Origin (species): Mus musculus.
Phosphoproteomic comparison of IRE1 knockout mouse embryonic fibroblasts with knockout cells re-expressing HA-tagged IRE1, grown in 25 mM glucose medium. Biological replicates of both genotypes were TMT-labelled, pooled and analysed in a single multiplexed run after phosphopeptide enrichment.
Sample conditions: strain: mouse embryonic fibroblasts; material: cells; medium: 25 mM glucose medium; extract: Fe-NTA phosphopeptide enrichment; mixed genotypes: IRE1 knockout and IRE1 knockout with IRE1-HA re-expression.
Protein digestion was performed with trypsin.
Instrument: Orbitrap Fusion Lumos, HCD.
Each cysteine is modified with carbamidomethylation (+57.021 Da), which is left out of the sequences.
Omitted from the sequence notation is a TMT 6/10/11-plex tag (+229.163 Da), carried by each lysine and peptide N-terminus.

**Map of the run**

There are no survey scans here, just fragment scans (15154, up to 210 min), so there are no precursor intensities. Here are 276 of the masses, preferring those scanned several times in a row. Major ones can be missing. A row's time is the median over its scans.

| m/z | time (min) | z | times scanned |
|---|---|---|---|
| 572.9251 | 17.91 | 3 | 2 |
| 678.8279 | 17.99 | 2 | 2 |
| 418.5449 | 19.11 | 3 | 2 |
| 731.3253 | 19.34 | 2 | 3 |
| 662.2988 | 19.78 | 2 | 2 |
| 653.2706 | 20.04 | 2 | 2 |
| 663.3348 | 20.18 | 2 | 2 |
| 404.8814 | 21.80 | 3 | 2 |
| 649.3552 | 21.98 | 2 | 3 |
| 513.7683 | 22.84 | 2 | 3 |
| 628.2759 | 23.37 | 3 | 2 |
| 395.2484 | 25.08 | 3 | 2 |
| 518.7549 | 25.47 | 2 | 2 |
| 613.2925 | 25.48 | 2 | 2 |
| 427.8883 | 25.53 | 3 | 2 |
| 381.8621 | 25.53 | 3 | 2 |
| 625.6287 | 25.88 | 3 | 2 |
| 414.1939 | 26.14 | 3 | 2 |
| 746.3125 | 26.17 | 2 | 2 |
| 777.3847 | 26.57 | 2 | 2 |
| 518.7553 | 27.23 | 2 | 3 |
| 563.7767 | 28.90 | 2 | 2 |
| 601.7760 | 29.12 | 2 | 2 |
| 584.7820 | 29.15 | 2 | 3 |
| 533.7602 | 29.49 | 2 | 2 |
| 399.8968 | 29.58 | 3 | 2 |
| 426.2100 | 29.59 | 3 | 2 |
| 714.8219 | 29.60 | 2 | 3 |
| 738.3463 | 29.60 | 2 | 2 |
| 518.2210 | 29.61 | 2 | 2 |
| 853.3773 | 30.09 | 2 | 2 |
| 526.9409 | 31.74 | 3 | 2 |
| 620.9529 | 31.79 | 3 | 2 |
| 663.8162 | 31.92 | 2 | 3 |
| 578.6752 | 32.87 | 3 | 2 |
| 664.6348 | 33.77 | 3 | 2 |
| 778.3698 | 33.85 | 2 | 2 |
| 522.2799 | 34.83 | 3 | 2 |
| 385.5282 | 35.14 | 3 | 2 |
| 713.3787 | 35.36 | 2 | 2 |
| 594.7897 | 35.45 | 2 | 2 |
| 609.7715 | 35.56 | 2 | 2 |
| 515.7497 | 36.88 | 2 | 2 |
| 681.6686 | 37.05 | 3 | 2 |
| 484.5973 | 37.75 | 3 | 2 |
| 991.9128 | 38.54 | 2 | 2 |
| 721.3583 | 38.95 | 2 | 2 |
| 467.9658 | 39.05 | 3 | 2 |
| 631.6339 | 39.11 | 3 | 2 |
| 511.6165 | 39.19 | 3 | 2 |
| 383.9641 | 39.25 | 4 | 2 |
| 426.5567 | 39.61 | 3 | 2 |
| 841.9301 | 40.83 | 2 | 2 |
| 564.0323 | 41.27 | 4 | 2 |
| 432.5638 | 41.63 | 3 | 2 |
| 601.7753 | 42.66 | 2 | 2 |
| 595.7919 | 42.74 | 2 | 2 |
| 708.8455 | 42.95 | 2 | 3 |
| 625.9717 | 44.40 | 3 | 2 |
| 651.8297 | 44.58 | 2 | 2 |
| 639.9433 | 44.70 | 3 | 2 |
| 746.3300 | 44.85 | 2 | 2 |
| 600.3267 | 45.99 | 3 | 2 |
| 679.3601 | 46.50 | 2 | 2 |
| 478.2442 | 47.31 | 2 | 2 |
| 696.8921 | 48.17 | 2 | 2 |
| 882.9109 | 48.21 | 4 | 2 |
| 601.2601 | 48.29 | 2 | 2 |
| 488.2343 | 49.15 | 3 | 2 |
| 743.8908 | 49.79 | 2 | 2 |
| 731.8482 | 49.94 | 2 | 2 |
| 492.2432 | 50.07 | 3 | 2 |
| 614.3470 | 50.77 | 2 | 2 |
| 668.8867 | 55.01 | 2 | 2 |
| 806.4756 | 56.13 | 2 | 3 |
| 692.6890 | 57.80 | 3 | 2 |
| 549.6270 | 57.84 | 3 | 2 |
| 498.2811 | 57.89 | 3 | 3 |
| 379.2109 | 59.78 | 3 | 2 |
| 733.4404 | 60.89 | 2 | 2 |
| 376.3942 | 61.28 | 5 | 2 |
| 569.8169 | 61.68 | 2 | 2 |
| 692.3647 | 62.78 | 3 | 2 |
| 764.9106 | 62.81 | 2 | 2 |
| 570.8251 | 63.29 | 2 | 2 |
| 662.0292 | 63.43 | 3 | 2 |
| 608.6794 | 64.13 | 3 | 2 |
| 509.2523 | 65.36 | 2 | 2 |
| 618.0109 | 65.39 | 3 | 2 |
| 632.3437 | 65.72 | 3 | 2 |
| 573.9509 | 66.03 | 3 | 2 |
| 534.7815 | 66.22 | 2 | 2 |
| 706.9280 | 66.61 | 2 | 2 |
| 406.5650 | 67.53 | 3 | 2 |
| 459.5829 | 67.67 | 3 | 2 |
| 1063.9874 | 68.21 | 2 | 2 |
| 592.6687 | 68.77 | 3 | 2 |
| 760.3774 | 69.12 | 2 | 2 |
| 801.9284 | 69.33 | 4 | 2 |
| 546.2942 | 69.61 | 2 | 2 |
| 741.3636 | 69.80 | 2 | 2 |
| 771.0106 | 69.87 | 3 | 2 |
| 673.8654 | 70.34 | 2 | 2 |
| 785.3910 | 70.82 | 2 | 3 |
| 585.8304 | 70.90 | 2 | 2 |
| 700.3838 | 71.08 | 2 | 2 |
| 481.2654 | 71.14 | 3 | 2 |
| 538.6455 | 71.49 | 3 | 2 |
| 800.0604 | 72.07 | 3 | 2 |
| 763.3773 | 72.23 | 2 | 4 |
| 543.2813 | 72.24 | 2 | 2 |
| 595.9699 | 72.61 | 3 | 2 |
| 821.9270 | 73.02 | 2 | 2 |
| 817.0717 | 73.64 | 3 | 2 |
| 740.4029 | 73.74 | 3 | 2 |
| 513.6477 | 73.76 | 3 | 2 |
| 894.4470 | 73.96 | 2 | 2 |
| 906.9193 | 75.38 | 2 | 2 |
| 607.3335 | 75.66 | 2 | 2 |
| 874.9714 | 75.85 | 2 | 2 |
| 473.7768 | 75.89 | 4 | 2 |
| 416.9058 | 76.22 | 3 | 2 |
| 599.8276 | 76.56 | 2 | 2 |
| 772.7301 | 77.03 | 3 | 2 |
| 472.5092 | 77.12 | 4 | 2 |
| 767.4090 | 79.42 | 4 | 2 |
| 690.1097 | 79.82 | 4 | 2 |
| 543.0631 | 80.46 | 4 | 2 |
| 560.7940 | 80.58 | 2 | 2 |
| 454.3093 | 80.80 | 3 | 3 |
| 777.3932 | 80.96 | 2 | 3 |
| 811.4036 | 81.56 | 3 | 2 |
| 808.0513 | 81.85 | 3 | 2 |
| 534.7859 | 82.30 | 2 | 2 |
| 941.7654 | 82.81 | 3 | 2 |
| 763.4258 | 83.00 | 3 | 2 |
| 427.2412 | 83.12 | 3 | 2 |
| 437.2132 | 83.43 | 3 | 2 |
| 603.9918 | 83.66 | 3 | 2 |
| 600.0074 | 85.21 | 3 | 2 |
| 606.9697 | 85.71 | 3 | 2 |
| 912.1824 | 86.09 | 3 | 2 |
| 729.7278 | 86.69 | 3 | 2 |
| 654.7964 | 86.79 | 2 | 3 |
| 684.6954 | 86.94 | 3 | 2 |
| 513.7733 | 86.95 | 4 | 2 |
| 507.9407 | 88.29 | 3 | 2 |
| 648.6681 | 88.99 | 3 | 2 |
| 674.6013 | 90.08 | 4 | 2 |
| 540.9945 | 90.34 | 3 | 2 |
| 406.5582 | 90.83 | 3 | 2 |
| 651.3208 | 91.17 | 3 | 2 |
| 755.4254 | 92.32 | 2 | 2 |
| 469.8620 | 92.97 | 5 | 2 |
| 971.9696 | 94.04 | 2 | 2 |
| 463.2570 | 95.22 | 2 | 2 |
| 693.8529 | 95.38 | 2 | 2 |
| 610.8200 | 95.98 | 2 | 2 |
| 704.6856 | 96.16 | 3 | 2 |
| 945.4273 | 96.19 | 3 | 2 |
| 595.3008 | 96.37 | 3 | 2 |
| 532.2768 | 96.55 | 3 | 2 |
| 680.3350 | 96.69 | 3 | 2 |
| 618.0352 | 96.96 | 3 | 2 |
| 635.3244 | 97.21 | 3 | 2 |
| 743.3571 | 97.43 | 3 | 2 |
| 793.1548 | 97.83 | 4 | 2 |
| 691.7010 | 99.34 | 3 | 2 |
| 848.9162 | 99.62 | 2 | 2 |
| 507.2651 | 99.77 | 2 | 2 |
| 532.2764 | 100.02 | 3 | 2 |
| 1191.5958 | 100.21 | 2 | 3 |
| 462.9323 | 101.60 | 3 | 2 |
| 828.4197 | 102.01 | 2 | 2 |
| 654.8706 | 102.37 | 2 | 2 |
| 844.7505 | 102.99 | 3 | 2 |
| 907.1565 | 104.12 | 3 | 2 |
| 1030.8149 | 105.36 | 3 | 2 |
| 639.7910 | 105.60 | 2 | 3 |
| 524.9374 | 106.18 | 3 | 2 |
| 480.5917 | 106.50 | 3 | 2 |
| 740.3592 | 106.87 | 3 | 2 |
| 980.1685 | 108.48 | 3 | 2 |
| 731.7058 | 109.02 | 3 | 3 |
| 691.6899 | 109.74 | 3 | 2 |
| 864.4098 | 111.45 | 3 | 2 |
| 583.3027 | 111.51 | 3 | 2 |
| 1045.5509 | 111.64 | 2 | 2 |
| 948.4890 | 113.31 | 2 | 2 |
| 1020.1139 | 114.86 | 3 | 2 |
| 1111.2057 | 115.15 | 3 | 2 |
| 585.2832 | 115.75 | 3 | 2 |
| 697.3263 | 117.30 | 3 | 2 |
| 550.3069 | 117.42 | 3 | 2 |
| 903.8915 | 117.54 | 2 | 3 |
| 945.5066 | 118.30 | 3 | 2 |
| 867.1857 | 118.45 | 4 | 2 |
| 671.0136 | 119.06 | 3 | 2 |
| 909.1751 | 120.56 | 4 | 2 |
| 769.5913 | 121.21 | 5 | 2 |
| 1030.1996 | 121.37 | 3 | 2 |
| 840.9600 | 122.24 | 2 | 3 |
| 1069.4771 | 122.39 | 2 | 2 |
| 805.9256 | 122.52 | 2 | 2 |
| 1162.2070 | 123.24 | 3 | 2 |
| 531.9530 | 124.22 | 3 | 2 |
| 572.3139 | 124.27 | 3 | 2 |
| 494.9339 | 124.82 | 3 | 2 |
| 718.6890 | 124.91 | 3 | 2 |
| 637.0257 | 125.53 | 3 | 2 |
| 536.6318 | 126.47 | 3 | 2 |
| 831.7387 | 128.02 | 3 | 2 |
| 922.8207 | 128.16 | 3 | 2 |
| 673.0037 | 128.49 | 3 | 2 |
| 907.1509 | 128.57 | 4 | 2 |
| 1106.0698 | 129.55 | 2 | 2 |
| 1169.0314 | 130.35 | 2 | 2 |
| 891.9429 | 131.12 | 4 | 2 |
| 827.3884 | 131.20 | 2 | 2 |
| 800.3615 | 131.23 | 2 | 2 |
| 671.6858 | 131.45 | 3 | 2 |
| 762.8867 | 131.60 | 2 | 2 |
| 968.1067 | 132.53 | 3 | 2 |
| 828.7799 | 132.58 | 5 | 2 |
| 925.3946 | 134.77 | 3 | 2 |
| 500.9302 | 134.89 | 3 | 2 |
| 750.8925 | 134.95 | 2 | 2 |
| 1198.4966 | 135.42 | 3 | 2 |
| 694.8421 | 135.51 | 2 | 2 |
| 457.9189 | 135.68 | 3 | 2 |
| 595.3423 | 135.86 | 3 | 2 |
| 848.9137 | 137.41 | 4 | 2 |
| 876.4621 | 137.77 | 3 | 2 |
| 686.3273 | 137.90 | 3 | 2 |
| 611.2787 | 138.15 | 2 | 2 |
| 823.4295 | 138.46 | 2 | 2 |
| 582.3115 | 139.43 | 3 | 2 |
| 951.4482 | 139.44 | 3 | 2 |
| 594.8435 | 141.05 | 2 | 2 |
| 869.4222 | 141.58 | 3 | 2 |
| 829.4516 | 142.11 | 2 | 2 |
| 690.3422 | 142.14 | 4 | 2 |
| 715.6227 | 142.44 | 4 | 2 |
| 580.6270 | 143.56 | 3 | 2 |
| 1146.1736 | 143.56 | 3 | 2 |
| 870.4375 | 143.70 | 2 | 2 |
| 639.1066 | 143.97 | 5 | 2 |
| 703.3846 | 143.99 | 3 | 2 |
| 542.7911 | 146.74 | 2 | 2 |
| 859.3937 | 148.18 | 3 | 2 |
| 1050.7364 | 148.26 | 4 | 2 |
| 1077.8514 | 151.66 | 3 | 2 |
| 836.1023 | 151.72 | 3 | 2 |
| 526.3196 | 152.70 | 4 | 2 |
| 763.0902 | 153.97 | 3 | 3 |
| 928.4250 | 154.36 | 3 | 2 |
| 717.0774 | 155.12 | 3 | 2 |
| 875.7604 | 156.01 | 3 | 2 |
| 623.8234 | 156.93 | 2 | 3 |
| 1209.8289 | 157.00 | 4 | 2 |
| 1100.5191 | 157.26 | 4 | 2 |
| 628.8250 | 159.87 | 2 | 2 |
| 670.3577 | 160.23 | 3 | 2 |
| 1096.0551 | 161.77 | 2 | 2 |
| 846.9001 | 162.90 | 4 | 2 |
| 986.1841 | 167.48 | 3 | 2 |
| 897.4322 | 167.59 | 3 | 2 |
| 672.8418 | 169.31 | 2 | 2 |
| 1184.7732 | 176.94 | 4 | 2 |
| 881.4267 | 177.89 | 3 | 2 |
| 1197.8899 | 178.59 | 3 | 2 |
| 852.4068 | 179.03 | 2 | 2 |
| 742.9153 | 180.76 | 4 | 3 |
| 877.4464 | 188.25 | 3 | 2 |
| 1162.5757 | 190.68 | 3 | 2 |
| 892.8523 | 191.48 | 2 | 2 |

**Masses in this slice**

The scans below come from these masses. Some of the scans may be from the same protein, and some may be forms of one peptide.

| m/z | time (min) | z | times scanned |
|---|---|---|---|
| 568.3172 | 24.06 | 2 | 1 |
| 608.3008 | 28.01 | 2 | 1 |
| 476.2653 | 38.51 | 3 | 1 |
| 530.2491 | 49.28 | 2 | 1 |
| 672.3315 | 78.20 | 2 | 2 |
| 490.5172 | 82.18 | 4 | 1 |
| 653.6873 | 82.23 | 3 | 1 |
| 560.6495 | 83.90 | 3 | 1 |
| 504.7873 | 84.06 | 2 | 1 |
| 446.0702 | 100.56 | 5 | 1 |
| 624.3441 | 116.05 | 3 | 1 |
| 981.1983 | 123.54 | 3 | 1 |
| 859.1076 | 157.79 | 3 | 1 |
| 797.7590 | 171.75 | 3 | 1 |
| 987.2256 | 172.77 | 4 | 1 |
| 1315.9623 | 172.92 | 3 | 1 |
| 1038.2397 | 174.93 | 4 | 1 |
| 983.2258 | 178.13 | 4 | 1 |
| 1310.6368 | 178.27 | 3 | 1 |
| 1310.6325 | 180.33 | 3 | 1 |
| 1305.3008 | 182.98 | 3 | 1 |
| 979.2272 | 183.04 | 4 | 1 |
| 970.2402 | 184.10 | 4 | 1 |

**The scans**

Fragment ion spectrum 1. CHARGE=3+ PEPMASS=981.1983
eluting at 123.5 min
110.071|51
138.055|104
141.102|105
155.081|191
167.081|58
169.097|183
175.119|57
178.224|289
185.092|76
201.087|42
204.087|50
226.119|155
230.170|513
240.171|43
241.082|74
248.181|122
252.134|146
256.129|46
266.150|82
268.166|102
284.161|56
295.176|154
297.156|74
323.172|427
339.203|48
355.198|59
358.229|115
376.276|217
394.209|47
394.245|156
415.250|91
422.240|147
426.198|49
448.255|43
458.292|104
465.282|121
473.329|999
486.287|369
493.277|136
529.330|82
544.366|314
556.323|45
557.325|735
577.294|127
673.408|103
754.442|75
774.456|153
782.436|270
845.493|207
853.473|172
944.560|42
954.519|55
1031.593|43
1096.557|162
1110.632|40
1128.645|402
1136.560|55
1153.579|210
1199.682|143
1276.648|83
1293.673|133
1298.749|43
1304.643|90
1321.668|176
Peak annotations: 141.102 [internal AP-CO], 155.081 [internal GP], 167.081 [internal PS-H2O], 169.097 [internal AP], 185.092 [internal PS], 201.087 [internal AE], 226.119 [internal PQ], 230.170 [whole tag], 252.134 [internal PGP], 256.129 [internal APS], 266.150 [internal PAP], 268.166 [internal PAV], 284.161 [internal PSV], 297.156 [internal APQ], 323.172 [internal GPAP], 339.203 [internal PAVA], 355.198 [internal VAPS], 358.229 [b1], 376.276 [y1], 415.250 [b2], 422.240 [internal PGPAV], 426.198 [internal PQAE], 458.292 [a3], 473.329 [y2], 486.287 [b3], 493.277 [internal PGPAVA], 529.330 [a4], 544.366 [y3], 557.325 [b4], 673.408 [y4], 754.442 [a6], 774.456 [y5], 782.436 [b6], 845.493 [y6], 853.473 [b7], 944.560 [y7], 1031.593 [y8], 1096.557 [b9], 1110.632 [y9-H2O], 1128.645 [y9], 1136.560 [b10-NH3], 1153.579 [b10], 1199.682 [y10], 1293.673 [a12], 1298.749 [y11], 1304.643 [b12-NH3], 1321.668 [b12]
Leading candidate: QGAAPQAENGPAPGPAVAPSVATEAPK
Certainty: 99%
Other candidates: none

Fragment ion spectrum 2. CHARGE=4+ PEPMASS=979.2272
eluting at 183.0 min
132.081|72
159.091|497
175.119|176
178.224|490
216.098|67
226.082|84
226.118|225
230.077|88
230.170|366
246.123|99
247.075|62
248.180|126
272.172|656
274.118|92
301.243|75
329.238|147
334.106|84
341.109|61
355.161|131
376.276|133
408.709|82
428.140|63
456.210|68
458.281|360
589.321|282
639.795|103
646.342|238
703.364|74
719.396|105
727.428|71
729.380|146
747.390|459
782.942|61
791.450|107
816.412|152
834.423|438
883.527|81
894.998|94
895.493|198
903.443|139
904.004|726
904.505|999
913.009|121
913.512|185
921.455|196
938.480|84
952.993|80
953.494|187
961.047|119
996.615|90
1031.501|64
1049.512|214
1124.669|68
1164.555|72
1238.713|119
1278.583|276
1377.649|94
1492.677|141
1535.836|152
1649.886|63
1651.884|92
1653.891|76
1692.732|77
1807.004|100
Peak annotations: 159.091 [imm(W)], 175.119 [y1], 216.098 [internal SQ], 226.118 [internal PQ], 230.077 [internal ND], 230.170 [whole tag], 246.123 [internal SW-CO], 247.075 [internal DM], 272.172 [y2], 274.118 [internal SW], 301.243 [a1], 329.238 [b1], 334.106 [internal DMS], 355.161 [internal PQE], 456.210 [internal PQET], 458.281 [b2], 589.321 [b3], 646.342 [b4], 719.396 [a5], 729.380 [b5-H2O], 747.390 [b5], 791.450 [y12-H3PO4^2], 816.412 [b6-H2O], 834.423 [b6], 883.527 [y6-H3PO4], 903.443 [b7-H2O], 904.004 [y14-H3PO4^2], 904.505 [y14-H3PO4^2 13C], 921.455 [b7], 952.993 [y14^2], 996.615 [y7-H3PO4], 1031.501 [b8-H2O], 1049.512 [b8], 1124.669 [y8-H3PO4], 1238.713 [y9-H3PO4], 1278.583 [b10], 1377.649 [b11], 1492.677 [b12], 1692.732 [b14-H2O], 1807.004 [y14-H3PO4]
Leading candidate: VEMGTSSQNDVDMSWIPQETLNQINKAS[Phospho]PR
Certainty: 99%
Other candidates: none

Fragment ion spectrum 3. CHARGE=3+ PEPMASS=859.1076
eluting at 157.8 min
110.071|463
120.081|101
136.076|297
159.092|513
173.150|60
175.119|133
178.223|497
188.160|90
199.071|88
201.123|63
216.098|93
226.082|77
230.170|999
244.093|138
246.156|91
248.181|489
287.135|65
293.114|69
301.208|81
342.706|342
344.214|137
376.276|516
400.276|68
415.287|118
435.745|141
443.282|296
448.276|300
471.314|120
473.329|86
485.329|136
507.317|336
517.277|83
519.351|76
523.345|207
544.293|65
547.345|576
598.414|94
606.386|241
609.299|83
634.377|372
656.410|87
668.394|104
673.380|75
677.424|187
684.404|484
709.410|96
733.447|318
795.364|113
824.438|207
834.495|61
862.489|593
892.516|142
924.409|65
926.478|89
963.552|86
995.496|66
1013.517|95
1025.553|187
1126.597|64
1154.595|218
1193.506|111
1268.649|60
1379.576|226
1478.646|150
Peak annotations: 136.076 [imm(Y)], 230.170 [whole tag], 287.135 [internal SQA], 376.276 [y1], 400.276 [b2], 471.314 [b3], 507.317 [y2], 606.386 [y3], 634.377 [b4], 677.424 [y4], 733.447 [b5], 834.495 [a6], 862.489 [b6], 892.516 [y6], 963.552 [y7], 1025.553 [b7], 1126.597 [a8], 1154.595 [b8], 1268.649 [b9]
Leading candidate: GLAYVEYENESQASQAVMK
Certainty: 99%
Other candidates: none
Probably mixed in: AFVHWYVGEGM[Oxidation]EEGEFSEAR, 3+, precursor 859.06. Ions: 175.119 [y1], 246.156 [y2], 448.276 [b2], 547.345 [b3], 609.299 [y5], 684.404 [b4], 795.364 [y7], 924.409 [y8]

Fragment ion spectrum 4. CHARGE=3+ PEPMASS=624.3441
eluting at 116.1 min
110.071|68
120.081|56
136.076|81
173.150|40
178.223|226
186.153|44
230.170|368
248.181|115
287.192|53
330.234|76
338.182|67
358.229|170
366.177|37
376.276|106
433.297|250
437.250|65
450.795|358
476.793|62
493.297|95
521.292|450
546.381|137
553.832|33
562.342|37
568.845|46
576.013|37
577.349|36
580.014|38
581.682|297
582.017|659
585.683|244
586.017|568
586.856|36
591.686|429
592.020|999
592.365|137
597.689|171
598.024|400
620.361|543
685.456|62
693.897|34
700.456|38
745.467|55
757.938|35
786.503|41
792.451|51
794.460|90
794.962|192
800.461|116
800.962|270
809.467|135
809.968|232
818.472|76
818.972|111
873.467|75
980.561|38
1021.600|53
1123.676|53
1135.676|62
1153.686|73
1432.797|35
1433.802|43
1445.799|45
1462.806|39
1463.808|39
Peak annotations: 136.076 [imm(Y)], 230.170 [whole tag], 287.192 [b1], 330.234 [a2], 358.229 [b2], 376.276 [y1], 433.297 [y2], 450.795 [y6^2], 493.297 [a3], 521.292 [b3], 546.381 [y3], 577.349 [y9-H3PO4^2], 591.686 [p-H3PO4^3], 592.365 [a4], 620.361 [b4], 685.456 [y4-NH3], 786.503 [y5-NH3], 873.467 [b7-H3PO4], 1153.686 [y9-H3PO4]
Leading candidate: GAYVPSS[Phospho]PTRLGK
Certainty: 60%
Other candidates: GAYVPS[Phospho]SPTRLGK (prob. 40%)
The fragments leave the site open.

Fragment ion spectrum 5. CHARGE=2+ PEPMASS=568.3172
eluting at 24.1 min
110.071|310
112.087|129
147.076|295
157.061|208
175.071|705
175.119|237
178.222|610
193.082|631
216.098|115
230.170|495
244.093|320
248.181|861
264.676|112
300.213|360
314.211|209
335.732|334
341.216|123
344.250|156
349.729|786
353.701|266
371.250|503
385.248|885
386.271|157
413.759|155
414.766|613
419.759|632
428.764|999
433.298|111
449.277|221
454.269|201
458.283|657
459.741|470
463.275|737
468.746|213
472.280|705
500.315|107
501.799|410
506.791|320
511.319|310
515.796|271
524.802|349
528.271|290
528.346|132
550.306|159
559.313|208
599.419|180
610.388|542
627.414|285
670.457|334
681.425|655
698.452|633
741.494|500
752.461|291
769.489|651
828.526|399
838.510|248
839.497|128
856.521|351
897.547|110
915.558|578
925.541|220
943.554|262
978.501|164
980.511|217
Peak annotations: 112.087 [imm(R-NH3)], 175.071 [y2-H2O], 193.082 [y2], 230.170 [whole tag], 341.216 [b5-NH3^2], 349.729 [b5^2], 385.248 [b6^2], 386.271 [b1], 419.759 [b7-H2O^2], 428.764 [b7^2], 463.275 [b8-H2O^2], 472.280 [b8^2], 506.791 [b9-H2O^2], 511.319 [b3-NH3], 515.796 [b9^2], 528.346 [b3], 559.313 [p-H2O^2], 599.419 [a4], 610.388 [b4-NH3], 627.414 [b4], 670.457 [a5], 681.425 [b5-NH3], 698.452 [b5], 741.494 [a6], 752.461 [b6-NH3], 769.489 [b6], 828.526 [a7], 838.510 [b7-H2O], 839.497 [b7-NH3], 856.521 [b7], 915.558 [a8], 925.541 [b8-H2O], 943.554 [b8]
Leading candidate: RAAVAASSSS
Certainty: 99%
Other candidates: none

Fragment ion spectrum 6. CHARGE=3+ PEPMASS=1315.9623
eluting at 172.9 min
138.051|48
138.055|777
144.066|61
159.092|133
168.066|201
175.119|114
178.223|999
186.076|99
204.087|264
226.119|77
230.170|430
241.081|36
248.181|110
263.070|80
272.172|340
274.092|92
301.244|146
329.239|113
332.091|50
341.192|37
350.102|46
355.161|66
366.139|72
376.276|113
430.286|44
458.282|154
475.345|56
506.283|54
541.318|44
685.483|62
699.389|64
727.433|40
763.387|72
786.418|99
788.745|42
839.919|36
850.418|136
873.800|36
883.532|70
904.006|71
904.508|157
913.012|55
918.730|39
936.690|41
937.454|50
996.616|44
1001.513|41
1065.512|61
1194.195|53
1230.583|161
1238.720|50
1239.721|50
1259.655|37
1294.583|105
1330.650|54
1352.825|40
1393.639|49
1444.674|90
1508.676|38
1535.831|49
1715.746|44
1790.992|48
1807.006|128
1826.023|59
Relative to scan 2, the neutral mass is about 31.99 Da heavier. Shared peaks include scan 2's b1, b2, y1 and y2.
Peak annotations: 159.092 [imm(W)], 175.119 [y1], 230.170 [whole tag], 272.172 [y2], 301.244 [a1], 329.239 [b1], 332.091 [internal DM[Oxidation]S-H2O], 341.192 [y3-H3PO4], 350.102 [internal DM[Oxidation]S], 355.161 [internal PQE], 430.286 [a2], 458.282 [b2], 541.318 [b3-CH4SO], 699.389 [b5-CH4SO], 763.387 [b5], 786.418 [b6-CH4SO], 850.418 [b6], 883.532 [y6-H3PO4], 904.006 [y14-H3PO4^2], 937.454 [b7], 996.616 [y7-H3PO4], 1001.513 [b8-CH4SO], 1065.512 [b8], 1230.583 [b10-CH4SO], 1238.720 [y9-H3PO4], 1239.721 [y9-H3PO4 13C], 1294.583 [b10], 1393.639 [b11], 1444.674 [b12-CH4SO], 1508.676 [b12], 1807.006 [y14-H3PO4]
Leading candidate: VEM[Oxidation]GTSSQNDVDM[Oxidation]SWIPQETLNQINKAS[Phospho]PR
Certainty: 99%
Other candidates: none

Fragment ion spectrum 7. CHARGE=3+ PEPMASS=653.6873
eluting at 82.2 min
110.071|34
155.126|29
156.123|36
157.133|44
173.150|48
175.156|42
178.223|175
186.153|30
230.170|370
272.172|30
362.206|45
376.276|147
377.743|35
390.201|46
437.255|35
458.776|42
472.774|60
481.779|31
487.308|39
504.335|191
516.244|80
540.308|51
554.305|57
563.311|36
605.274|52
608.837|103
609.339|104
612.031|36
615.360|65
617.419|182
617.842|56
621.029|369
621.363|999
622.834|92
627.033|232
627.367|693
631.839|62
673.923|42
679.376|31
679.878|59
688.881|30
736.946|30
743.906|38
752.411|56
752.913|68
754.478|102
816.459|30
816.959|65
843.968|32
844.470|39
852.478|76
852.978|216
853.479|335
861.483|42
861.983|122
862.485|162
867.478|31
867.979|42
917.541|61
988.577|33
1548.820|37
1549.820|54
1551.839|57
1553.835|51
Peak annotations: 110.071 [imm(H)], 230.170 [whole tag], 362.206 [a1], 376.276 [y1], 377.743 [y4^2], 390.201 [b1], 437.255 [b4-H3PO4^2], 472.774 [b5-H3PO4^2], 487.308 [y2-NH3], 504.335 [y2], 516.244 [b3-H3PO4], 554.305 [b6-H3PO4^2], 617.419 [y3], 621.029 [p-H3PO4^3], 622.834 [b7-H3PO4^2], 679.376 [b8-H3PO4^2], 754.478 [y4], 917.541 [y5], 988.577 [y6], 1551.839 [y9-H2O]
Leading candidate: CGS[Phospho]KAYHLQK
Certainty: 99%
Other candidates: none

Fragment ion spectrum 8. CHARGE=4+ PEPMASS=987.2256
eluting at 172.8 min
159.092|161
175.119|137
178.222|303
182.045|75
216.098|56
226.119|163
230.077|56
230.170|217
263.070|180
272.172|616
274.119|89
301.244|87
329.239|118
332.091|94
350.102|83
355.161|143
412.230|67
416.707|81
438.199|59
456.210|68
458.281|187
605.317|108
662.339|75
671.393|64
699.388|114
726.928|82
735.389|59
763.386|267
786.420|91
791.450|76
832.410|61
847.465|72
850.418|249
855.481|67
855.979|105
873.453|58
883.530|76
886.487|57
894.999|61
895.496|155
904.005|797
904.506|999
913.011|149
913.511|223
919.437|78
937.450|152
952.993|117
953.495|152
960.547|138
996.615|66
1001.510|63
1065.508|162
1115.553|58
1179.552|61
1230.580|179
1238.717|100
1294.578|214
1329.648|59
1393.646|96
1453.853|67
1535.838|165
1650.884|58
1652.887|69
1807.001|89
Same neutral mass as scan 6, in a different charge state and at about the same time. Recurring here: scan 6's b5, b6, b7, b8, b10, b11, y1 and y2.
Peak annotations: 159.092 [imm(W)], 175.119 [y1], 216.098 [internal SQ], 226.119 [internal PQ], 230.077 [internal ND], 230.170 [whole tag], 263.070 [internal DM[Oxidation]], 272.172 [y2], 274.119 [internal SW], 301.244 [a1], 329.239 [b1], 332.091 [internal DM[Oxidation]S-H2O], 350.102 [internal DM[Oxidation]S], 355.161 [internal PQE], 412.230 [y4-H3PO4], 456.210 [internal PQET], 458.281 [b2], 605.317 [b3], 662.339 [b4], 699.388 [b5-CH4SO], 726.928 [y11-H3PO4^2], 735.389 [y16^3], 763.386 [b5], 786.420 [b6-CH4SO], 791.450 [y12-H3PO4^2], 832.410 [b6-H2O], 850.418 [b6], 855.481 [y13-H3PO4^2], 855.979 [y13-H3PO4^2 13C], 873.453 [b7-CH4SO], 883.530 [y6-H3PO4], 904.005 [y14-H3PO4^2], 904.506 [y14-H3PO4^2 13C], 919.437 [b7-H2O], 937.450 [b7], 952.993 [y14^2], 953.495 [y14^2 13C], 960.547 [y15-H3PO4^2], 996.615 [y7-H3PO4], 1001.510 [b8-CH4SO], 1065.508 [b8], 1115.553 [b9-CH4SO], 1179.552 [b9], 1230.580 [b10-CH4SO], 1238.717 [y9-H3PO4], 1294.578 [b10], 1329.648 [b11-CH4SO], 1393.646 [b11], 1807.001 [y14-H3PO4]
Leading candidate: VEM[Oxidation]GTSSQNDVDM[Oxidation]SWIPQETLNQINKAS[Phospho]PR
Certainty: 99%
Other candidates: none

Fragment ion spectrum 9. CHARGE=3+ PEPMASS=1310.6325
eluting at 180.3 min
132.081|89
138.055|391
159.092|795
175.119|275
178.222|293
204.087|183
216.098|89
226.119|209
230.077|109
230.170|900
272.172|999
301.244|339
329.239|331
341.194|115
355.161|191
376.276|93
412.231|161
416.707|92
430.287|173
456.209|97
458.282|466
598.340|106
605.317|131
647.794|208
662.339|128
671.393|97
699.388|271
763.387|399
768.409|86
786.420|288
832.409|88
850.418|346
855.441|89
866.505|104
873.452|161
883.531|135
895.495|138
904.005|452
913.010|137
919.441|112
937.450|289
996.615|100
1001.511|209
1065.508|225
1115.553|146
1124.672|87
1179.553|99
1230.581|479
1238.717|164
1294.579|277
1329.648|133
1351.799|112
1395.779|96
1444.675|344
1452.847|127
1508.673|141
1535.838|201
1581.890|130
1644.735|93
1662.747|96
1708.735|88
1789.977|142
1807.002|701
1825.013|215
Compared with scan 6, this peptide measures about 15.99 Da lighter. Shared peaks include that scan's b5, b6, b7, b8, b10, b12, y1 and y2.
Peak annotations: 159.092 [imm(W)], 175.119 [y1], 216.098 [internal SQ], 226.119 [internal PQ], 230.077 [internal ND], 230.170 [whole tag], 272.172 [y2], 301.244 [a1], 329.239 [b1], 341.194 [y3-H3PO4], 355.161 [internal PQE], 412.231 [y4-H3PO4], 430.287 [a2], 456.209 [internal PQET], 458.282 [b2], 598.340 [b4-CH4SO], 605.317 [b3], 662.339 [b4], 699.388 [b5-CH4SO], 763.387 [b5], 786.420 [b6-CH4SO], 832.409 [b6-H2O], 850.418 [b6], 873.452 [b7-CH4SO], 883.531 [y6-H3PO4], 904.005 [y14-H3PO4^2], 919.441 [b7-H2O], 937.450 [b7], 996.615 [y7-H3PO4], 1001.511 [b8-CH4SO], 1065.508 [b8], 1115.553 [b9-CH4SO], 1124.672 [y8-H3PO4], 1179.553 [b9], 1230.581 [b10-CH4SO], 1238.717 [y9-H3PO4], 1294.579 [b10], 1329.648 [b11-CH4SO], 1351.799 [y10-H3PO4], 1444.675 [b12-CH4SO], 1452.847 [y11-H3PO4], 1508.673 [b12], 1581.890 [y12-H3PO4], 1662.747 [b14-CH4SO], 1708.735 [b14-H2O], 1807.002 [y14-H3PO4]
Leading candidate: VEM[Oxidation]GTSSQNDVDMSWIPQETLNQINKAS[Phospho]PR
Certainty: 99%
Other candidates: none

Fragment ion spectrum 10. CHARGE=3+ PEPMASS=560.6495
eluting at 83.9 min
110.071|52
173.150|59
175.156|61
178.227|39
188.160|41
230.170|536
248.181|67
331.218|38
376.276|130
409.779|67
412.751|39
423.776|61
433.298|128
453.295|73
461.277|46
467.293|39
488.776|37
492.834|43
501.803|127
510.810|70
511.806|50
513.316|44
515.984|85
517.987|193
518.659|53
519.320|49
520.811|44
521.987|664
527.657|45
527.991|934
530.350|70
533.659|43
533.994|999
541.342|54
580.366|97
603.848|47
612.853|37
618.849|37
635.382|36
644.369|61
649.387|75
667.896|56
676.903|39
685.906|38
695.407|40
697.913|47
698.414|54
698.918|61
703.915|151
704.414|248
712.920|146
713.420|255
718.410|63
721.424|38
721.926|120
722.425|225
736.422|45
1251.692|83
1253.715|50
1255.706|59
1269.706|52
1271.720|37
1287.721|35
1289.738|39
Peak annotations: 230.170 [whole tag], 331.218 [b1], 376.276 [y1], 423.776 [b4^2], 433.298 [y2], 467.293 [b5^2], 501.803 [b6-H3PO4^2], 527.991 [p-H3PO4^3], 580.366 [y3], 603.848 [b8-H3PO4^2], 649.387 [y4-H3PO4], 736.422 [y5-H3PO4]
Leading candidate: TKGTSS[Phospho]FGK
Certainty: 95%
Other candidates: none

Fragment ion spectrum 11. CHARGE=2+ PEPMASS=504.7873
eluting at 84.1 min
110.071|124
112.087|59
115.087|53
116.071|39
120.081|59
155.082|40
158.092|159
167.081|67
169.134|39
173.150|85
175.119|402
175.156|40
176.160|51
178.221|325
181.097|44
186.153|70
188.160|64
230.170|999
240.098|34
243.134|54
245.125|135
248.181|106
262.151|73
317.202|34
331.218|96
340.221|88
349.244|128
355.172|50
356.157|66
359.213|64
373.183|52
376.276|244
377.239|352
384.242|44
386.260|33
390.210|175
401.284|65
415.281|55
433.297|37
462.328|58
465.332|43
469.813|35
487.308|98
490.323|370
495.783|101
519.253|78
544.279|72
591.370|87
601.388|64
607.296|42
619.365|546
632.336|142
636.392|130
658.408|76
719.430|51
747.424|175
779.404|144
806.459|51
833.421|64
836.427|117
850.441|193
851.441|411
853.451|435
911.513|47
Peak annotations: none
Leading candidate: unidentified

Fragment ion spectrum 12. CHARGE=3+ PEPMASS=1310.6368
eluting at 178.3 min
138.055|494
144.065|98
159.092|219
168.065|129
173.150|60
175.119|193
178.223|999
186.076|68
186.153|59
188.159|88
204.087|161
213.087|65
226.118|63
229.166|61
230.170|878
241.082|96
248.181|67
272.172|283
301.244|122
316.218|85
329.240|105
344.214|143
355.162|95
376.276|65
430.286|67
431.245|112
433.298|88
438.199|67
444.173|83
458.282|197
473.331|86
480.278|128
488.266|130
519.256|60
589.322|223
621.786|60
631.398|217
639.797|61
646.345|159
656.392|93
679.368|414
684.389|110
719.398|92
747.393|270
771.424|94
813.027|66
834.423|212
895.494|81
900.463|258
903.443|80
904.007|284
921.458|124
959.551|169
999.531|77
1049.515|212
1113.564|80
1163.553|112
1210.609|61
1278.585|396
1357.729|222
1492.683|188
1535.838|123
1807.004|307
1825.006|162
Same precursor as scan 9, but 2 min earlier. A modification may sit on another residue here, which would move the fragments between the two sites. Shared peaks include scan 9's b1, b2, y1 and y2.
Peak annotations: 159.092 [imm(W)], 175.119 [y1], 230.170 [whole tag], 272.172 [y2], 301.244 [a1], 329.240 [b1], 355.162 [internal PQE], 430.286 [a2], 444.173 [internal NDVD], 458.282 [b2], 589.322 [b3], 646.345 [b4], 719.398 [a5], 747.393 [b5], 834.423 [b6], 903.443 [b7-H2O], 904.007 [y14-H3PO4^2], 921.458 [b7], 1049.515 [b8], 1163.553 [b9], 1210.609 [y18-H2O^2], 1278.585 [b10], 1492.683 [b12], 1807.004 [y14-H3PO4]
Leading candidate: VEMGTSSQNDVDM[Oxidation]SWIPQETLNQINKAS[Phospho]PR
Certainty: 85%
Other candidates: VEMGTSSQNDVDM[Oxidation]SWIPQET[Phospho]LNQINKASPR (prob. 5%)
The fragments leave the site open.

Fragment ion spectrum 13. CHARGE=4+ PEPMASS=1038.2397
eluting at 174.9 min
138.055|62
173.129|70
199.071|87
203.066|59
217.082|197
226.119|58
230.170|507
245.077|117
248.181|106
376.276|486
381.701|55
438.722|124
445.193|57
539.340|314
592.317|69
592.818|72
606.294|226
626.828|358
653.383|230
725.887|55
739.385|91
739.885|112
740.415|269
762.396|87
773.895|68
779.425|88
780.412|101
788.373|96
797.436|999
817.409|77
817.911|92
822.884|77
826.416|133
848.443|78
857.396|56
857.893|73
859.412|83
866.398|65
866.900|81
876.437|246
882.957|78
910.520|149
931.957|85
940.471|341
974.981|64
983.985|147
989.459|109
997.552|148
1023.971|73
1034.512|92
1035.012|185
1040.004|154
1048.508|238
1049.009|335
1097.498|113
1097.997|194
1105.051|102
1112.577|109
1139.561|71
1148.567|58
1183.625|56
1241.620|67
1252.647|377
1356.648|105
Peak annotations: 199.071 [internal SE-H2O], 203.066 [internal SD], 217.082 [internal SE], 226.119 [internal PQ], 230.170 [whole tag], 245.077 [internal DE], 376.276 [y1], 381.701 [b5^2], 438.722 [b6^2], 445.193 [internal IDSE], 539.340 [y2], 592.317 [b9^2], 592.818 [b9^2 13C], 606.294 [b4], 626.828 [b10-H3PO4^2], 653.383 [y3], 739.385 [b12-H3PO4^2], 739.885 [b12-H3PO4^2 13C], 740.415 [y4], 762.396 [b5], 779.425 [y5-H2O], 780.412 [y5-NH3], 788.373 [b12^2], 797.436 [y5], 822.884 [b13-H2O^2], 826.416 [b14-H3PO4^2], 848.443 [a6], 859.412 [b6-NH3], 866.398 [b14-H2O^2], 866.900 [b14-H2O^2 13C], 876.437 [b6], 882.957 [b15-H3PO4^2], 910.520 [y6], 940.471 [b16-H3PO4^2], 983.985 [b17-H3PO4^2], 989.459 [b16^2], 997.552 [y7], 1023.971 [b17-H2O^2], 1048.508 [b18-H3PO4^2], 1049.009 [b18-H3PO4^2 13C], 1097.498 [b18^2], 1097.997 [b18^2 13C], 1105.051 [b19-H3PO4^2], 1112.577 [y8], 1148.567 [b20-H3PO4^2], 1183.625 [b9], 1241.620 [y9], 1252.647 [b10-H3PO4], 1356.648 [y10]
Leading candidate: SSSDRNPPLS[Phospho]PQSSIDSELSASELDEDSIGSNYK
Certainty: 99%
Other candidates: none

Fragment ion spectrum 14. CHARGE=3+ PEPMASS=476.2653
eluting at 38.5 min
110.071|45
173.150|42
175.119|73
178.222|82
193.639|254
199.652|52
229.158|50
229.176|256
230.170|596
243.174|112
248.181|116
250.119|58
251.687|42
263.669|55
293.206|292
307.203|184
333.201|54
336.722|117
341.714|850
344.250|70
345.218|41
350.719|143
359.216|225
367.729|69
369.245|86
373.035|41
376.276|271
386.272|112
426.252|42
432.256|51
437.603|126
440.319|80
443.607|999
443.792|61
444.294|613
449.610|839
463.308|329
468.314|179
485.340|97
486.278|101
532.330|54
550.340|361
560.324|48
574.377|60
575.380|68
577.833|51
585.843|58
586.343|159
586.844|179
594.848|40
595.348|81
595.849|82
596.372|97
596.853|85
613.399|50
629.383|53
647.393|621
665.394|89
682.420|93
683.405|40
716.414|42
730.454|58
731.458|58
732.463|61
Peak annotations: 193.639 [b1^2], 230.170 [whole tag], 243.174 [b2^2], 307.203 [b3^2], 341.714 [b4-H3PO4^2], 376.276 [y1], 386.272 [b1], 443.607 [p-H3PO4^3], 463.308 [y2], 468.314 [b2-NH3], 485.340 [b2], 532.330 [y3-H2O], 550.340 [y3], 596.372 [b3-NH3], 613.399 [b3], 629.383 [y4-H2O], 647.393 [y4], 682.420 [b4-H3PO4], 716.414 [y5-H3PO4]
Leading candidate: RVQS[Phospho]PSSK
Certainty: 99%
Other candidates: none

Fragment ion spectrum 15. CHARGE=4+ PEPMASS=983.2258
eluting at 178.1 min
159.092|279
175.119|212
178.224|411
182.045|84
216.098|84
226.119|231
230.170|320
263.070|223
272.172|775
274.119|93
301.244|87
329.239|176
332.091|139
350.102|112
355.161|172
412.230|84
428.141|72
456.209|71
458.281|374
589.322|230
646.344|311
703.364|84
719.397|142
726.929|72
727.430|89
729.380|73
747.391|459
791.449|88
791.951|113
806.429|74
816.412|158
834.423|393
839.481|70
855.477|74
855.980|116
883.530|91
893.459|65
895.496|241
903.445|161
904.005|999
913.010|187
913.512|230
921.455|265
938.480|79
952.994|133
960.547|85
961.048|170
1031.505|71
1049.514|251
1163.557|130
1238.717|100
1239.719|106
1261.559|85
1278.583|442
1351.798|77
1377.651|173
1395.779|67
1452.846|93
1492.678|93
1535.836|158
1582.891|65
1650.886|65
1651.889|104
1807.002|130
Same neutral mass as scan 9, at another charge, but 2 min earlier. A modification may sit on another residue here, which would move the fragments between the two sites. Shared peaks include that scan's b1, b2, y1 and y2.
Peak annotations: 159.092 [imm(W)], 175.119 [y1], 216.098 [internal SQ], 226.119 [internal PQ], 230.170 [whole tag], 263.070 [internal DM[Oxidation]], 272.172 [y2], 274.119 [internal SW], 301.244 [a1], 329.239 [b1], 332.091 [internal DM[Oxidation]S-H2O], 350.102 [internal DM[Oxidation]S], 355.161 [internal PQE], 412.230 [y4-H3PO4], 456.209 [internal PQET], 458.281 [b2], 589.322 [b3], 646.344 [b4], 719.397 [a5], 726.929 [y11-H3PO4^2], 727.430 [y11-H3PO4^2 13C], 729.380 [b5-H2O], 747.391 [b5], 791.449 [y12-H3PO4^2], 791.951 [y12-H3PO4^2 13C], 806.429 [a6], 816.412 [b6-H2O], 834.423 [b6], 855.477 [y13-H3PO4^2], 855.980 [y13-H3PO4^2 13C], 883.530 [y6-H3PO4], 893.459 [a7], 903.445 [b7-H2O], 904.005 [y14-H3PO4^2], 921.455 [b7], 952.994 [y14^2], 960.547 [y15-H3PO4^2], 961.048 [y15-H3PO4^2 13C], 1031.505 [b8-H2O], 1049.514 [b8], 1163.557 [b9], 1238.717 [y9-H3PO4], 1239.719 [y9-H3PO4 13C], 1261.559 [b10-NH3], 1278.583 [b10], 1351.798 [y10-H3PO4], 1377.651 [b11], 1452.846 [y11-H3PO4], 1492.678 [b12], 1807.002 [y14-H3PO4]
Leading candidate: VEMGTSSQNDVDM[Oxidation]SWIPQETLNQINKAS[Phospho]PR
Certainty: 99%
Other candidates: none

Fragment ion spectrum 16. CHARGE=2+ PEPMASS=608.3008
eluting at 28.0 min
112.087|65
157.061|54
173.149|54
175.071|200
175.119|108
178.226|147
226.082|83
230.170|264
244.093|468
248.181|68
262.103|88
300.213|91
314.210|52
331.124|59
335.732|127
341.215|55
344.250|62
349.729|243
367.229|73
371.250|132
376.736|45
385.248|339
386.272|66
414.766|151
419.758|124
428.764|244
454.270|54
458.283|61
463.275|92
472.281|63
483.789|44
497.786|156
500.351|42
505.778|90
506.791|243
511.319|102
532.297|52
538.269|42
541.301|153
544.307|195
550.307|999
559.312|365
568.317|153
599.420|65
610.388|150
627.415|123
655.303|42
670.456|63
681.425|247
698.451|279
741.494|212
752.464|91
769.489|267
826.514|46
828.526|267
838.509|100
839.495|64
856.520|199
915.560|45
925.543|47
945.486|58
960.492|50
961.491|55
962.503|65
Against scan 5, the neutral mass is about 79.97 Da heavier. Shared peaks include scan 5's b4, b5, b5^2, b6, b6^2, b7, b7^2 and b8^2.
Peak annotations: 112.087 [imm(R-NH3)], 175.071 [y2-H3PO4], 230.170 [whole tag], 262.103 [y3-H3PO4], 341.215 [b5-NH3^2], 349.729 [b5^2], 376.736 [b6-NH3^2], 385.248 [b6^2], 386.272 [b1], 419.758 [b7-H2O^2], 428.764 [b7^2], 463.275 [b8-H2O^2], 472.281 [b8^2], 500.351 [a3], 506.791 [b9-H3PO4^2], 511.319 [b3-NH3], 559.312 [p-H3PO4^2], 599.420 [a4], 610.388 [b4-NH3], 627.415 [b4], 670.456 [a5], 681.425 [b5-NH3], 698.451 [b5], 741.494 [a6], 752.464 [b6-NH3], 769.489 [b6], 828.526 [a7], 838.509 [b7-H2O], 839.495 [b7-NH3], 856.520 [b7], 925.543 [b8-H2O]
Leading candidate: RAAVAASSS[Phospho]S
Certainty: 95%
Other candidates: none

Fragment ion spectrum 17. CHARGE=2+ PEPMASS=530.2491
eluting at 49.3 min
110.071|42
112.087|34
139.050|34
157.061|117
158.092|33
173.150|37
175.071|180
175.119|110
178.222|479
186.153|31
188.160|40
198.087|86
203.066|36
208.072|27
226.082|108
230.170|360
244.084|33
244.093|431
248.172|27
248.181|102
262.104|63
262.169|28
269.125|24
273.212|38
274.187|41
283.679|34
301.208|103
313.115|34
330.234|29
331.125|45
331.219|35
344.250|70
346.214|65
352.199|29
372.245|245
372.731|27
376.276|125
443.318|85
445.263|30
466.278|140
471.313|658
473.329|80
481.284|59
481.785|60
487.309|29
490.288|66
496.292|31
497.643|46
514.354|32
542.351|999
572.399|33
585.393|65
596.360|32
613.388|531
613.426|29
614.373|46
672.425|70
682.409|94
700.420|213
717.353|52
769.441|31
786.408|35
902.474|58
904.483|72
Compared with scan 16, the neutral mass is about 156.10 Da lighter. Shifted by that mass: that scan's b4 to 471.313 (b3 here), b5 to 542.351 (b4 here), b6 to 613.388 (b5 here), b7 to 700.420 (b6 here).
Peak annotations: 175.071 [y2-H3PO4], 230.170 [whole tag], 262.104 [y3-H3PO4], 273.212 [a1], 301.208 [b1], 344.250 [a2], 372.245 [b2], 443.318 [a3], 471.313 [b3], 514.354 [a4], 542.351 [b4], 585.393 [a5], 613.388 [b5], 672.425 [a6], 682.409 [b6-H2O], 700.420 [b6], 769.441 [b7-H2O]
Leading candidate: AAVAASSS[Phospho]S
Certainty: 90%
Other candidates: none

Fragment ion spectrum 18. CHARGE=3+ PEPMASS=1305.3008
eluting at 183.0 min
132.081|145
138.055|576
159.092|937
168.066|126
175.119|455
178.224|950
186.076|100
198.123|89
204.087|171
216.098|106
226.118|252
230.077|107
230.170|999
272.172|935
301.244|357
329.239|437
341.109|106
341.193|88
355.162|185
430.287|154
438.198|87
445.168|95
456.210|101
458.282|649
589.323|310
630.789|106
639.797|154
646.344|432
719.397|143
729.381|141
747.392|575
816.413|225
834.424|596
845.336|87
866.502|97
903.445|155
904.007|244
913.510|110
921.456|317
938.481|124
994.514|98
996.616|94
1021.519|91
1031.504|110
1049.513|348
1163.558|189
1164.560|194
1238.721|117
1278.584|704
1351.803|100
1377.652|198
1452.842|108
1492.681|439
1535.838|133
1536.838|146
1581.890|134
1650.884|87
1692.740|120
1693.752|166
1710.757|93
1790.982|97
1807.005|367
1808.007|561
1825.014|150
The same neutral mass as scan 2, at another charge and at about the same time. Shared peaks include scan 2's b6, b7, b8, b10, b11, b12, y1 and y2.
Peak annotations: 159.092 [imm(W)], 175.119 [y1], 198.123 [internal PQ-CO], 216.098 [internal SQ], 226.118 [internal PQ], 230.077 [internal ND], 230.170 [whole tag], 272.172 [y2], 301.244 [a1], 329.239 [b1], 341.193 [y3-H3PO4], 355.162 [internal PQE], 430.287 [a2], 445.168 [internal SQND], 456.210 [internal PQET], 458.282 [b2], 589.323 [b3], 646.344 [b4], 719.397 [a5], 729.381 [b5-H2O], 747.392 [b5], 816.413 [b6-H2O], 834.424 [b6], 903.445 [b7-H2O], 904.007 [y14-H3PO4^2], 921.456 [b7], 996.616 [y7-H3PO4], 1021.519 [a8], 1031.504 [b8-H2O], 1049.513 [b8], 1163.558 [b9], 1164.560 [b9 13C], 1238.721 [y9-H3PO4], 1278.584 [b10], 1351.803 [y10-H3PO4], 1377.652 [b11], 1452.842 [y11-H3PO4], 1492.681 [b12], 1581.890 [y12-H3PO4], 1692.740 [b14-H2O], 1693.752 [b14-H2O 13C], 1710.757 [b14], 1807.005 [y14-H3PO4], 1808.007 [y14-H3PO4 13C]
Leading candidate: VEMGTSSQNDVDMSWIPQETLNQINKAS[Phospho]PR
Certainty: 99%
Other candidates: none

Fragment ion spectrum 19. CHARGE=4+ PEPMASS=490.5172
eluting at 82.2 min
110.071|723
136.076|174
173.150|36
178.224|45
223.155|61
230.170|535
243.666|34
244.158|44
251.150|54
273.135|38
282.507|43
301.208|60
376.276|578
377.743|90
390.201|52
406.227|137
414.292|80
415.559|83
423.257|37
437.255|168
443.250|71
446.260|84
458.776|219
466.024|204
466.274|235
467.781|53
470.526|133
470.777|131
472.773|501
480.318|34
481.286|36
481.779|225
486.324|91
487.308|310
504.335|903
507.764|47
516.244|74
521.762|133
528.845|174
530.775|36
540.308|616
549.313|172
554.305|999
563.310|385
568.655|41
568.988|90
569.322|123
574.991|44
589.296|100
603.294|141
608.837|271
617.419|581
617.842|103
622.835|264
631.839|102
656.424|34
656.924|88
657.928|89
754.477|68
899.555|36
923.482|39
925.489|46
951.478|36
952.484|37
Same neutral mass as scan 7, at another charge and at about the same time. Shared peaks include scan 7's b1, y1, y2, y3, y4 and y4^2.
Peak annotations: 110.071 [imm(H)], 136.076 [imm(Y)], 223.155 [internal HL-CO], 230.170 [whole tag], 244.158 [y2-NH3^2], 251.150 [internal HL], 376.276 [y1], 377.743 [y4^2], 390.201 [b1], 437.255 [b4-H3PO4^2], 466.024 [p-H3PO4^4], 466.274 [p-H3PO4^4 13C], 472.773 [b5-H3PO4^2], 486.324 [y2-H2O], 487.308 [y2-NH3], 504.335 [y2], 516.244 [b3-H3PO4], 521.762 [b5^2], 554.305 [b6-H3PO4^2], 603.294 [b6^2], 617.419 [y3], 622.835 [b7-H3PO4^2], 754.477 [y4]
Leading candidate: CGS[Phospho]KAYHLQK
Certainty: 99%
Other candidates: none

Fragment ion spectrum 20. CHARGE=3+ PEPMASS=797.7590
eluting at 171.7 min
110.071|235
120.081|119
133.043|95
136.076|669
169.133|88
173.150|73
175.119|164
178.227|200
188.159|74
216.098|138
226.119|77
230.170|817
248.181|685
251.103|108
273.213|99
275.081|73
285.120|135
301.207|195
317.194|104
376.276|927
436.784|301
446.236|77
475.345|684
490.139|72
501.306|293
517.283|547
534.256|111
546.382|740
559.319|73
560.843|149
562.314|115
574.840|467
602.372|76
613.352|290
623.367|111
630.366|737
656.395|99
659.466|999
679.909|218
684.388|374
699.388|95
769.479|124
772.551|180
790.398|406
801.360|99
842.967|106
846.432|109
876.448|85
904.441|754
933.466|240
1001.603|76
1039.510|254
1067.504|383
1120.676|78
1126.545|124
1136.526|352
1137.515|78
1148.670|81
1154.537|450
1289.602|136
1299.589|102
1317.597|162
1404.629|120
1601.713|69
Peak annotations: 133.043 [imm(C(cam))], 136.076 [imm(Y)], 216.098 [internal NT], 230.170 [whole tag], 251.103 [internal YS], 275.081 [internal CN], 376.276 [y1], 475.345 [y2], 517.283 [b3], 546.382 [y3], 602.372 [a4], 630.366 [b4], 659.466 [y4], 772.551 [y5], 790.398 [b5], 876.448 [a6], 904.441 [b6], 1039.510 [a7], 1067.504 [b7], 1126.545 [a8], 1136.526 [b8-H2O], 1137.515 [b8-NH3], 1154.537 [b8], 1289.602 [a9], 1299.589 [b9-H2O], 1317.597 [b9], 1404.629 [b10], 1601.713 [b12-H2O]
Leading candidate: GTEICNYSYSNTILAVK
Certainty: 99%
Other candidates: none

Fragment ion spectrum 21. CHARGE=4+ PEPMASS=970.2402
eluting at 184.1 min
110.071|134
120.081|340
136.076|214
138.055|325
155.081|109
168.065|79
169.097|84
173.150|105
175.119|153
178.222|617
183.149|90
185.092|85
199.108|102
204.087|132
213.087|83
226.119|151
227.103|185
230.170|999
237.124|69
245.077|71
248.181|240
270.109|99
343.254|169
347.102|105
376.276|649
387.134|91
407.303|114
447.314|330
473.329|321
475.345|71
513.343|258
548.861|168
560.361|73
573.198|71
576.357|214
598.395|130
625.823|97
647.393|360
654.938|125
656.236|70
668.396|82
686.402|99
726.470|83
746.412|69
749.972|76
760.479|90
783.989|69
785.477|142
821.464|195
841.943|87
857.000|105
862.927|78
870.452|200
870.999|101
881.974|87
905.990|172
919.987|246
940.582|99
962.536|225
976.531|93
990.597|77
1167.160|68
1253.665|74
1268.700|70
Peak annotations: 136.076 [imm(Y)], 230.170 [whole tag], 347.102 [internal ECG], 376.276 [y1], 387.134 [internal PEC], 447.314 [y2], 573.198 [internal PECGE], 576.357 [y3], 625.823 [b9^2], 647.393 [y4], 760.479 [y5], 821.464 [b14-H3PO4^2], 841.943 [b13^2], 870.452 [b14^2], 870.999 [b15-H3PO4^2], 919.987 [b15^2], 940.582 [b7-H3PO4], 962.536 [y7], 976.531 [b16^2], 1253.665 [y9]
Leading candidate: TLSALRS[Phospho]PDVGLYGVIPECGETYQSDLAEAK
Certainty: 40%
Other candidates: TLS[Phospho]ALRSPDVGLYGVIPECGETYQSDLAEAK (prob. 30%); T[Phospho]LSALRSPDVGLYGVIPECGETYQSDLAEAK (prob. 20%)
The fragments leave the site open.

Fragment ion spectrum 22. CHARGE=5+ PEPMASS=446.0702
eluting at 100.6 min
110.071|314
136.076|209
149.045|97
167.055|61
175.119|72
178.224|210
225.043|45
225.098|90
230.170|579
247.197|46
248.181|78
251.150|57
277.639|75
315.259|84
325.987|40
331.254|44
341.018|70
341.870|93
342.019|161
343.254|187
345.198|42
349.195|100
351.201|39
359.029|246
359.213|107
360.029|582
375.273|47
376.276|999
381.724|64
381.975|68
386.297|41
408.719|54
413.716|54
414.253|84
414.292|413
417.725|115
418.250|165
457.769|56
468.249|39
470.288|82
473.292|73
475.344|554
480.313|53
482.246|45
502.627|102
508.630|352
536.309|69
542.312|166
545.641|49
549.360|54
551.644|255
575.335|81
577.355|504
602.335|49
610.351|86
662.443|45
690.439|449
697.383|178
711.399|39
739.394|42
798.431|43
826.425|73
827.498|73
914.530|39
Peak annotations: 110.071 [imm(H)], 136.076 [imm(Y)], 225.098 [internal HS], 230.170 [whole tag], 251.150 [internal LH], 315.259 [a1], 343.254 [b1], 351.201 [b7^3], 376.276 [y1], 386.297 [a2], 414.253 [b5^2], 414.292 [b2], 457.769 [b6^2], 470.288 [b8^3], 473.292 [internal KD], 475.344 [y2], 508.630 [b9^3], 549.360 [a3], 551.644 [b10^3], 577.355 [b3], 602.335 [internal KDE], 610.351 [internal HKD], 662.443 [a4], 690.439 [b4], 697.383 [internal SHKD], 739.394 [internal HKDE], 827.498 [b5], 914.530 [b6]
Leading candidate: LAYLHSHKDEVVK
Certainty: 99%
Other candidates: none

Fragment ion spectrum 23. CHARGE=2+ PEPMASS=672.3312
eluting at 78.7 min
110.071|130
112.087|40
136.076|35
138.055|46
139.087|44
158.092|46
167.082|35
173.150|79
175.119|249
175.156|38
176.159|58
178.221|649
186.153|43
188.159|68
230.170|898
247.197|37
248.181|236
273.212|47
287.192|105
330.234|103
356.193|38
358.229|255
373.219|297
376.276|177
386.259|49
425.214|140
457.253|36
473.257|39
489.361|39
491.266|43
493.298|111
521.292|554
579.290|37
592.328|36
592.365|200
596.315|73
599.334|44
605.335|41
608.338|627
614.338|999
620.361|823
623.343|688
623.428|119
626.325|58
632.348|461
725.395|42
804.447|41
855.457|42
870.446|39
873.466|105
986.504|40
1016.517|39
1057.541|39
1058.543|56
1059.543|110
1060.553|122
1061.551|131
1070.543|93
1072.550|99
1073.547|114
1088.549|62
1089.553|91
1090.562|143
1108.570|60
Peak annotations: 112.087 [imm(R-NH3)], 136.076 [imm(Y)], 158.092 [y1-NH3], 175.119 [y1], 230.170 [whole tag], 287.192 [b1], 330.234 [a2], 356.193 [y3-NH3], 358.229 [b2], 373.219 [y3], 493.298 [a3], 521.292 [b3], 592.365 [a4], 620.361 [b4], 623.343 [p-H3PO4^2], 626.325 [y6-H3PO4], 725.395 [y7-H3PO4], 804.447 [b6], 873.466 [b7-H3PO4]
Leading candidate: GAYVPSS[Phospho]PTR
Certainty: 95%
Other candidates: none

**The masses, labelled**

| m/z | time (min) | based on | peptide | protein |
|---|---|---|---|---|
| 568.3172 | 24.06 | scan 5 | RAAVAASSSS | Rpl37 |
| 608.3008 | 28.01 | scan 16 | RAAVAASSS[Phospho]S | Rpl37 |
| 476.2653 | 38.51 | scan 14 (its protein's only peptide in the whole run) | RVQS[Phospho]PSSK | Miga2 (rests on one peptide) |
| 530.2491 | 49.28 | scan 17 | AAVAASSS[Phospho]S | Rpl37 (or a close relative) |
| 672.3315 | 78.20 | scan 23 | GAYVPSS[Phospho]PTR | Wipi2 |
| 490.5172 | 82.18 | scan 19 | CGS[Phospho]KAYHLQK | Rpl37 |
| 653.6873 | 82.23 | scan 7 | CGS[Phospho]KAYHLQK | Rpl37 |
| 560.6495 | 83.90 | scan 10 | TKGTSS[Phospho]FGK | Rpl37 |
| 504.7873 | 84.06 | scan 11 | unassigned | - |
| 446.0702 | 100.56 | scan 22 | LAYLHSHKDEVVK | Iqgap1 |
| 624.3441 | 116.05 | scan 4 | GAYVPSS[Phospho]PTRLGK (site uncertain) | Wipi2 |
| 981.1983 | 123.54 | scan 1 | QGAAPQAENGPAPGPAVAPSVATEAPK | Sart3 |
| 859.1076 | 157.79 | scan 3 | GLAYVEYENESQASQAVMK | Sart3 |
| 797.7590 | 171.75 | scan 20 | GTEICNYSYSNTILAVK | Wipi2 |
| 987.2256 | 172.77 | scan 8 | VEM[Oxidation]GTSSQNDVDM[Oxidation]SWIPQETLNQINKAS[Phospho]PR | Ssr1 |
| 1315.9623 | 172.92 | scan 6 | VEM[Oxidation]GTSSQNDVDM[Oxidation]SWIPQETLNQINKAS[Phospho]PR | Ssr1 |
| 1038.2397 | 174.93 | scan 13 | SSSDRNPPLS[Phospho]PQSSIDSELSASELDEDSIGSNYK | Slain2 |
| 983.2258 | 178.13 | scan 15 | VEMGTSSQNDVDM[Oxidation]SWIPQETLNQINKAS[Phospho]PR | Ssr1 |
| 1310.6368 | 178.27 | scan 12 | VEMGTSSQNDVDM[Oxidation]SWIPQETLNQINKAS[Phospho]PR (site uncertain) | Ssr1 |
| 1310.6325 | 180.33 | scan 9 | VEM[Oxidation]GTSSQNDVDMSWIPQETLNQINKAS[Phospho]PR | Ssr1 |
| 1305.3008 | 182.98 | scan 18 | VEMGTSSQNDVDMSWIPQETLNQINKAS[Phospho]PR | Ssr1 |
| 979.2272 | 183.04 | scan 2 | VEMGTSSQNDVDMSWIPQETLNQINKAS[Phospho]PR | Ssr1 |
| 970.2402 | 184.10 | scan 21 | TLSALRS[Phospho]PDVGLYGVIPECGETYQSDLAEAK (site uncertain) | Iqgap1 |

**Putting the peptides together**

- Scans 1 and 3: 2 peptides of Spliceosome associated factor 3, U4/U6 recycling protein (Sart3, Q9JLI8). These scans cover residues 842-860 and 923-949 of its 962 residues.
- Scans 4, 20 and 23: 3 peptides of WD repeat domain phosphoinositide-interacting protein 2 (Wipi2, Q80W47). These scans cover residues 89-105 and 389-401 of its 445 residues.
- Scans 5, 7, 10, 16, 17 and 19: 4 peptides of Large ribosomal subunit protein eL37 (Rpl37, Q9D823). These scans cover residues 2-10, 22-31 and 88-97 of its 97 residues. 1 of the peptides could also come from a close relative.
- Scans 21 and 22: 2 peptides of Ras GTPase-activating-like protein IQGAP1 (Iqgap1, Q9JKF1). These scans cover residues 642-672 and 799-811 of its 1657 residues.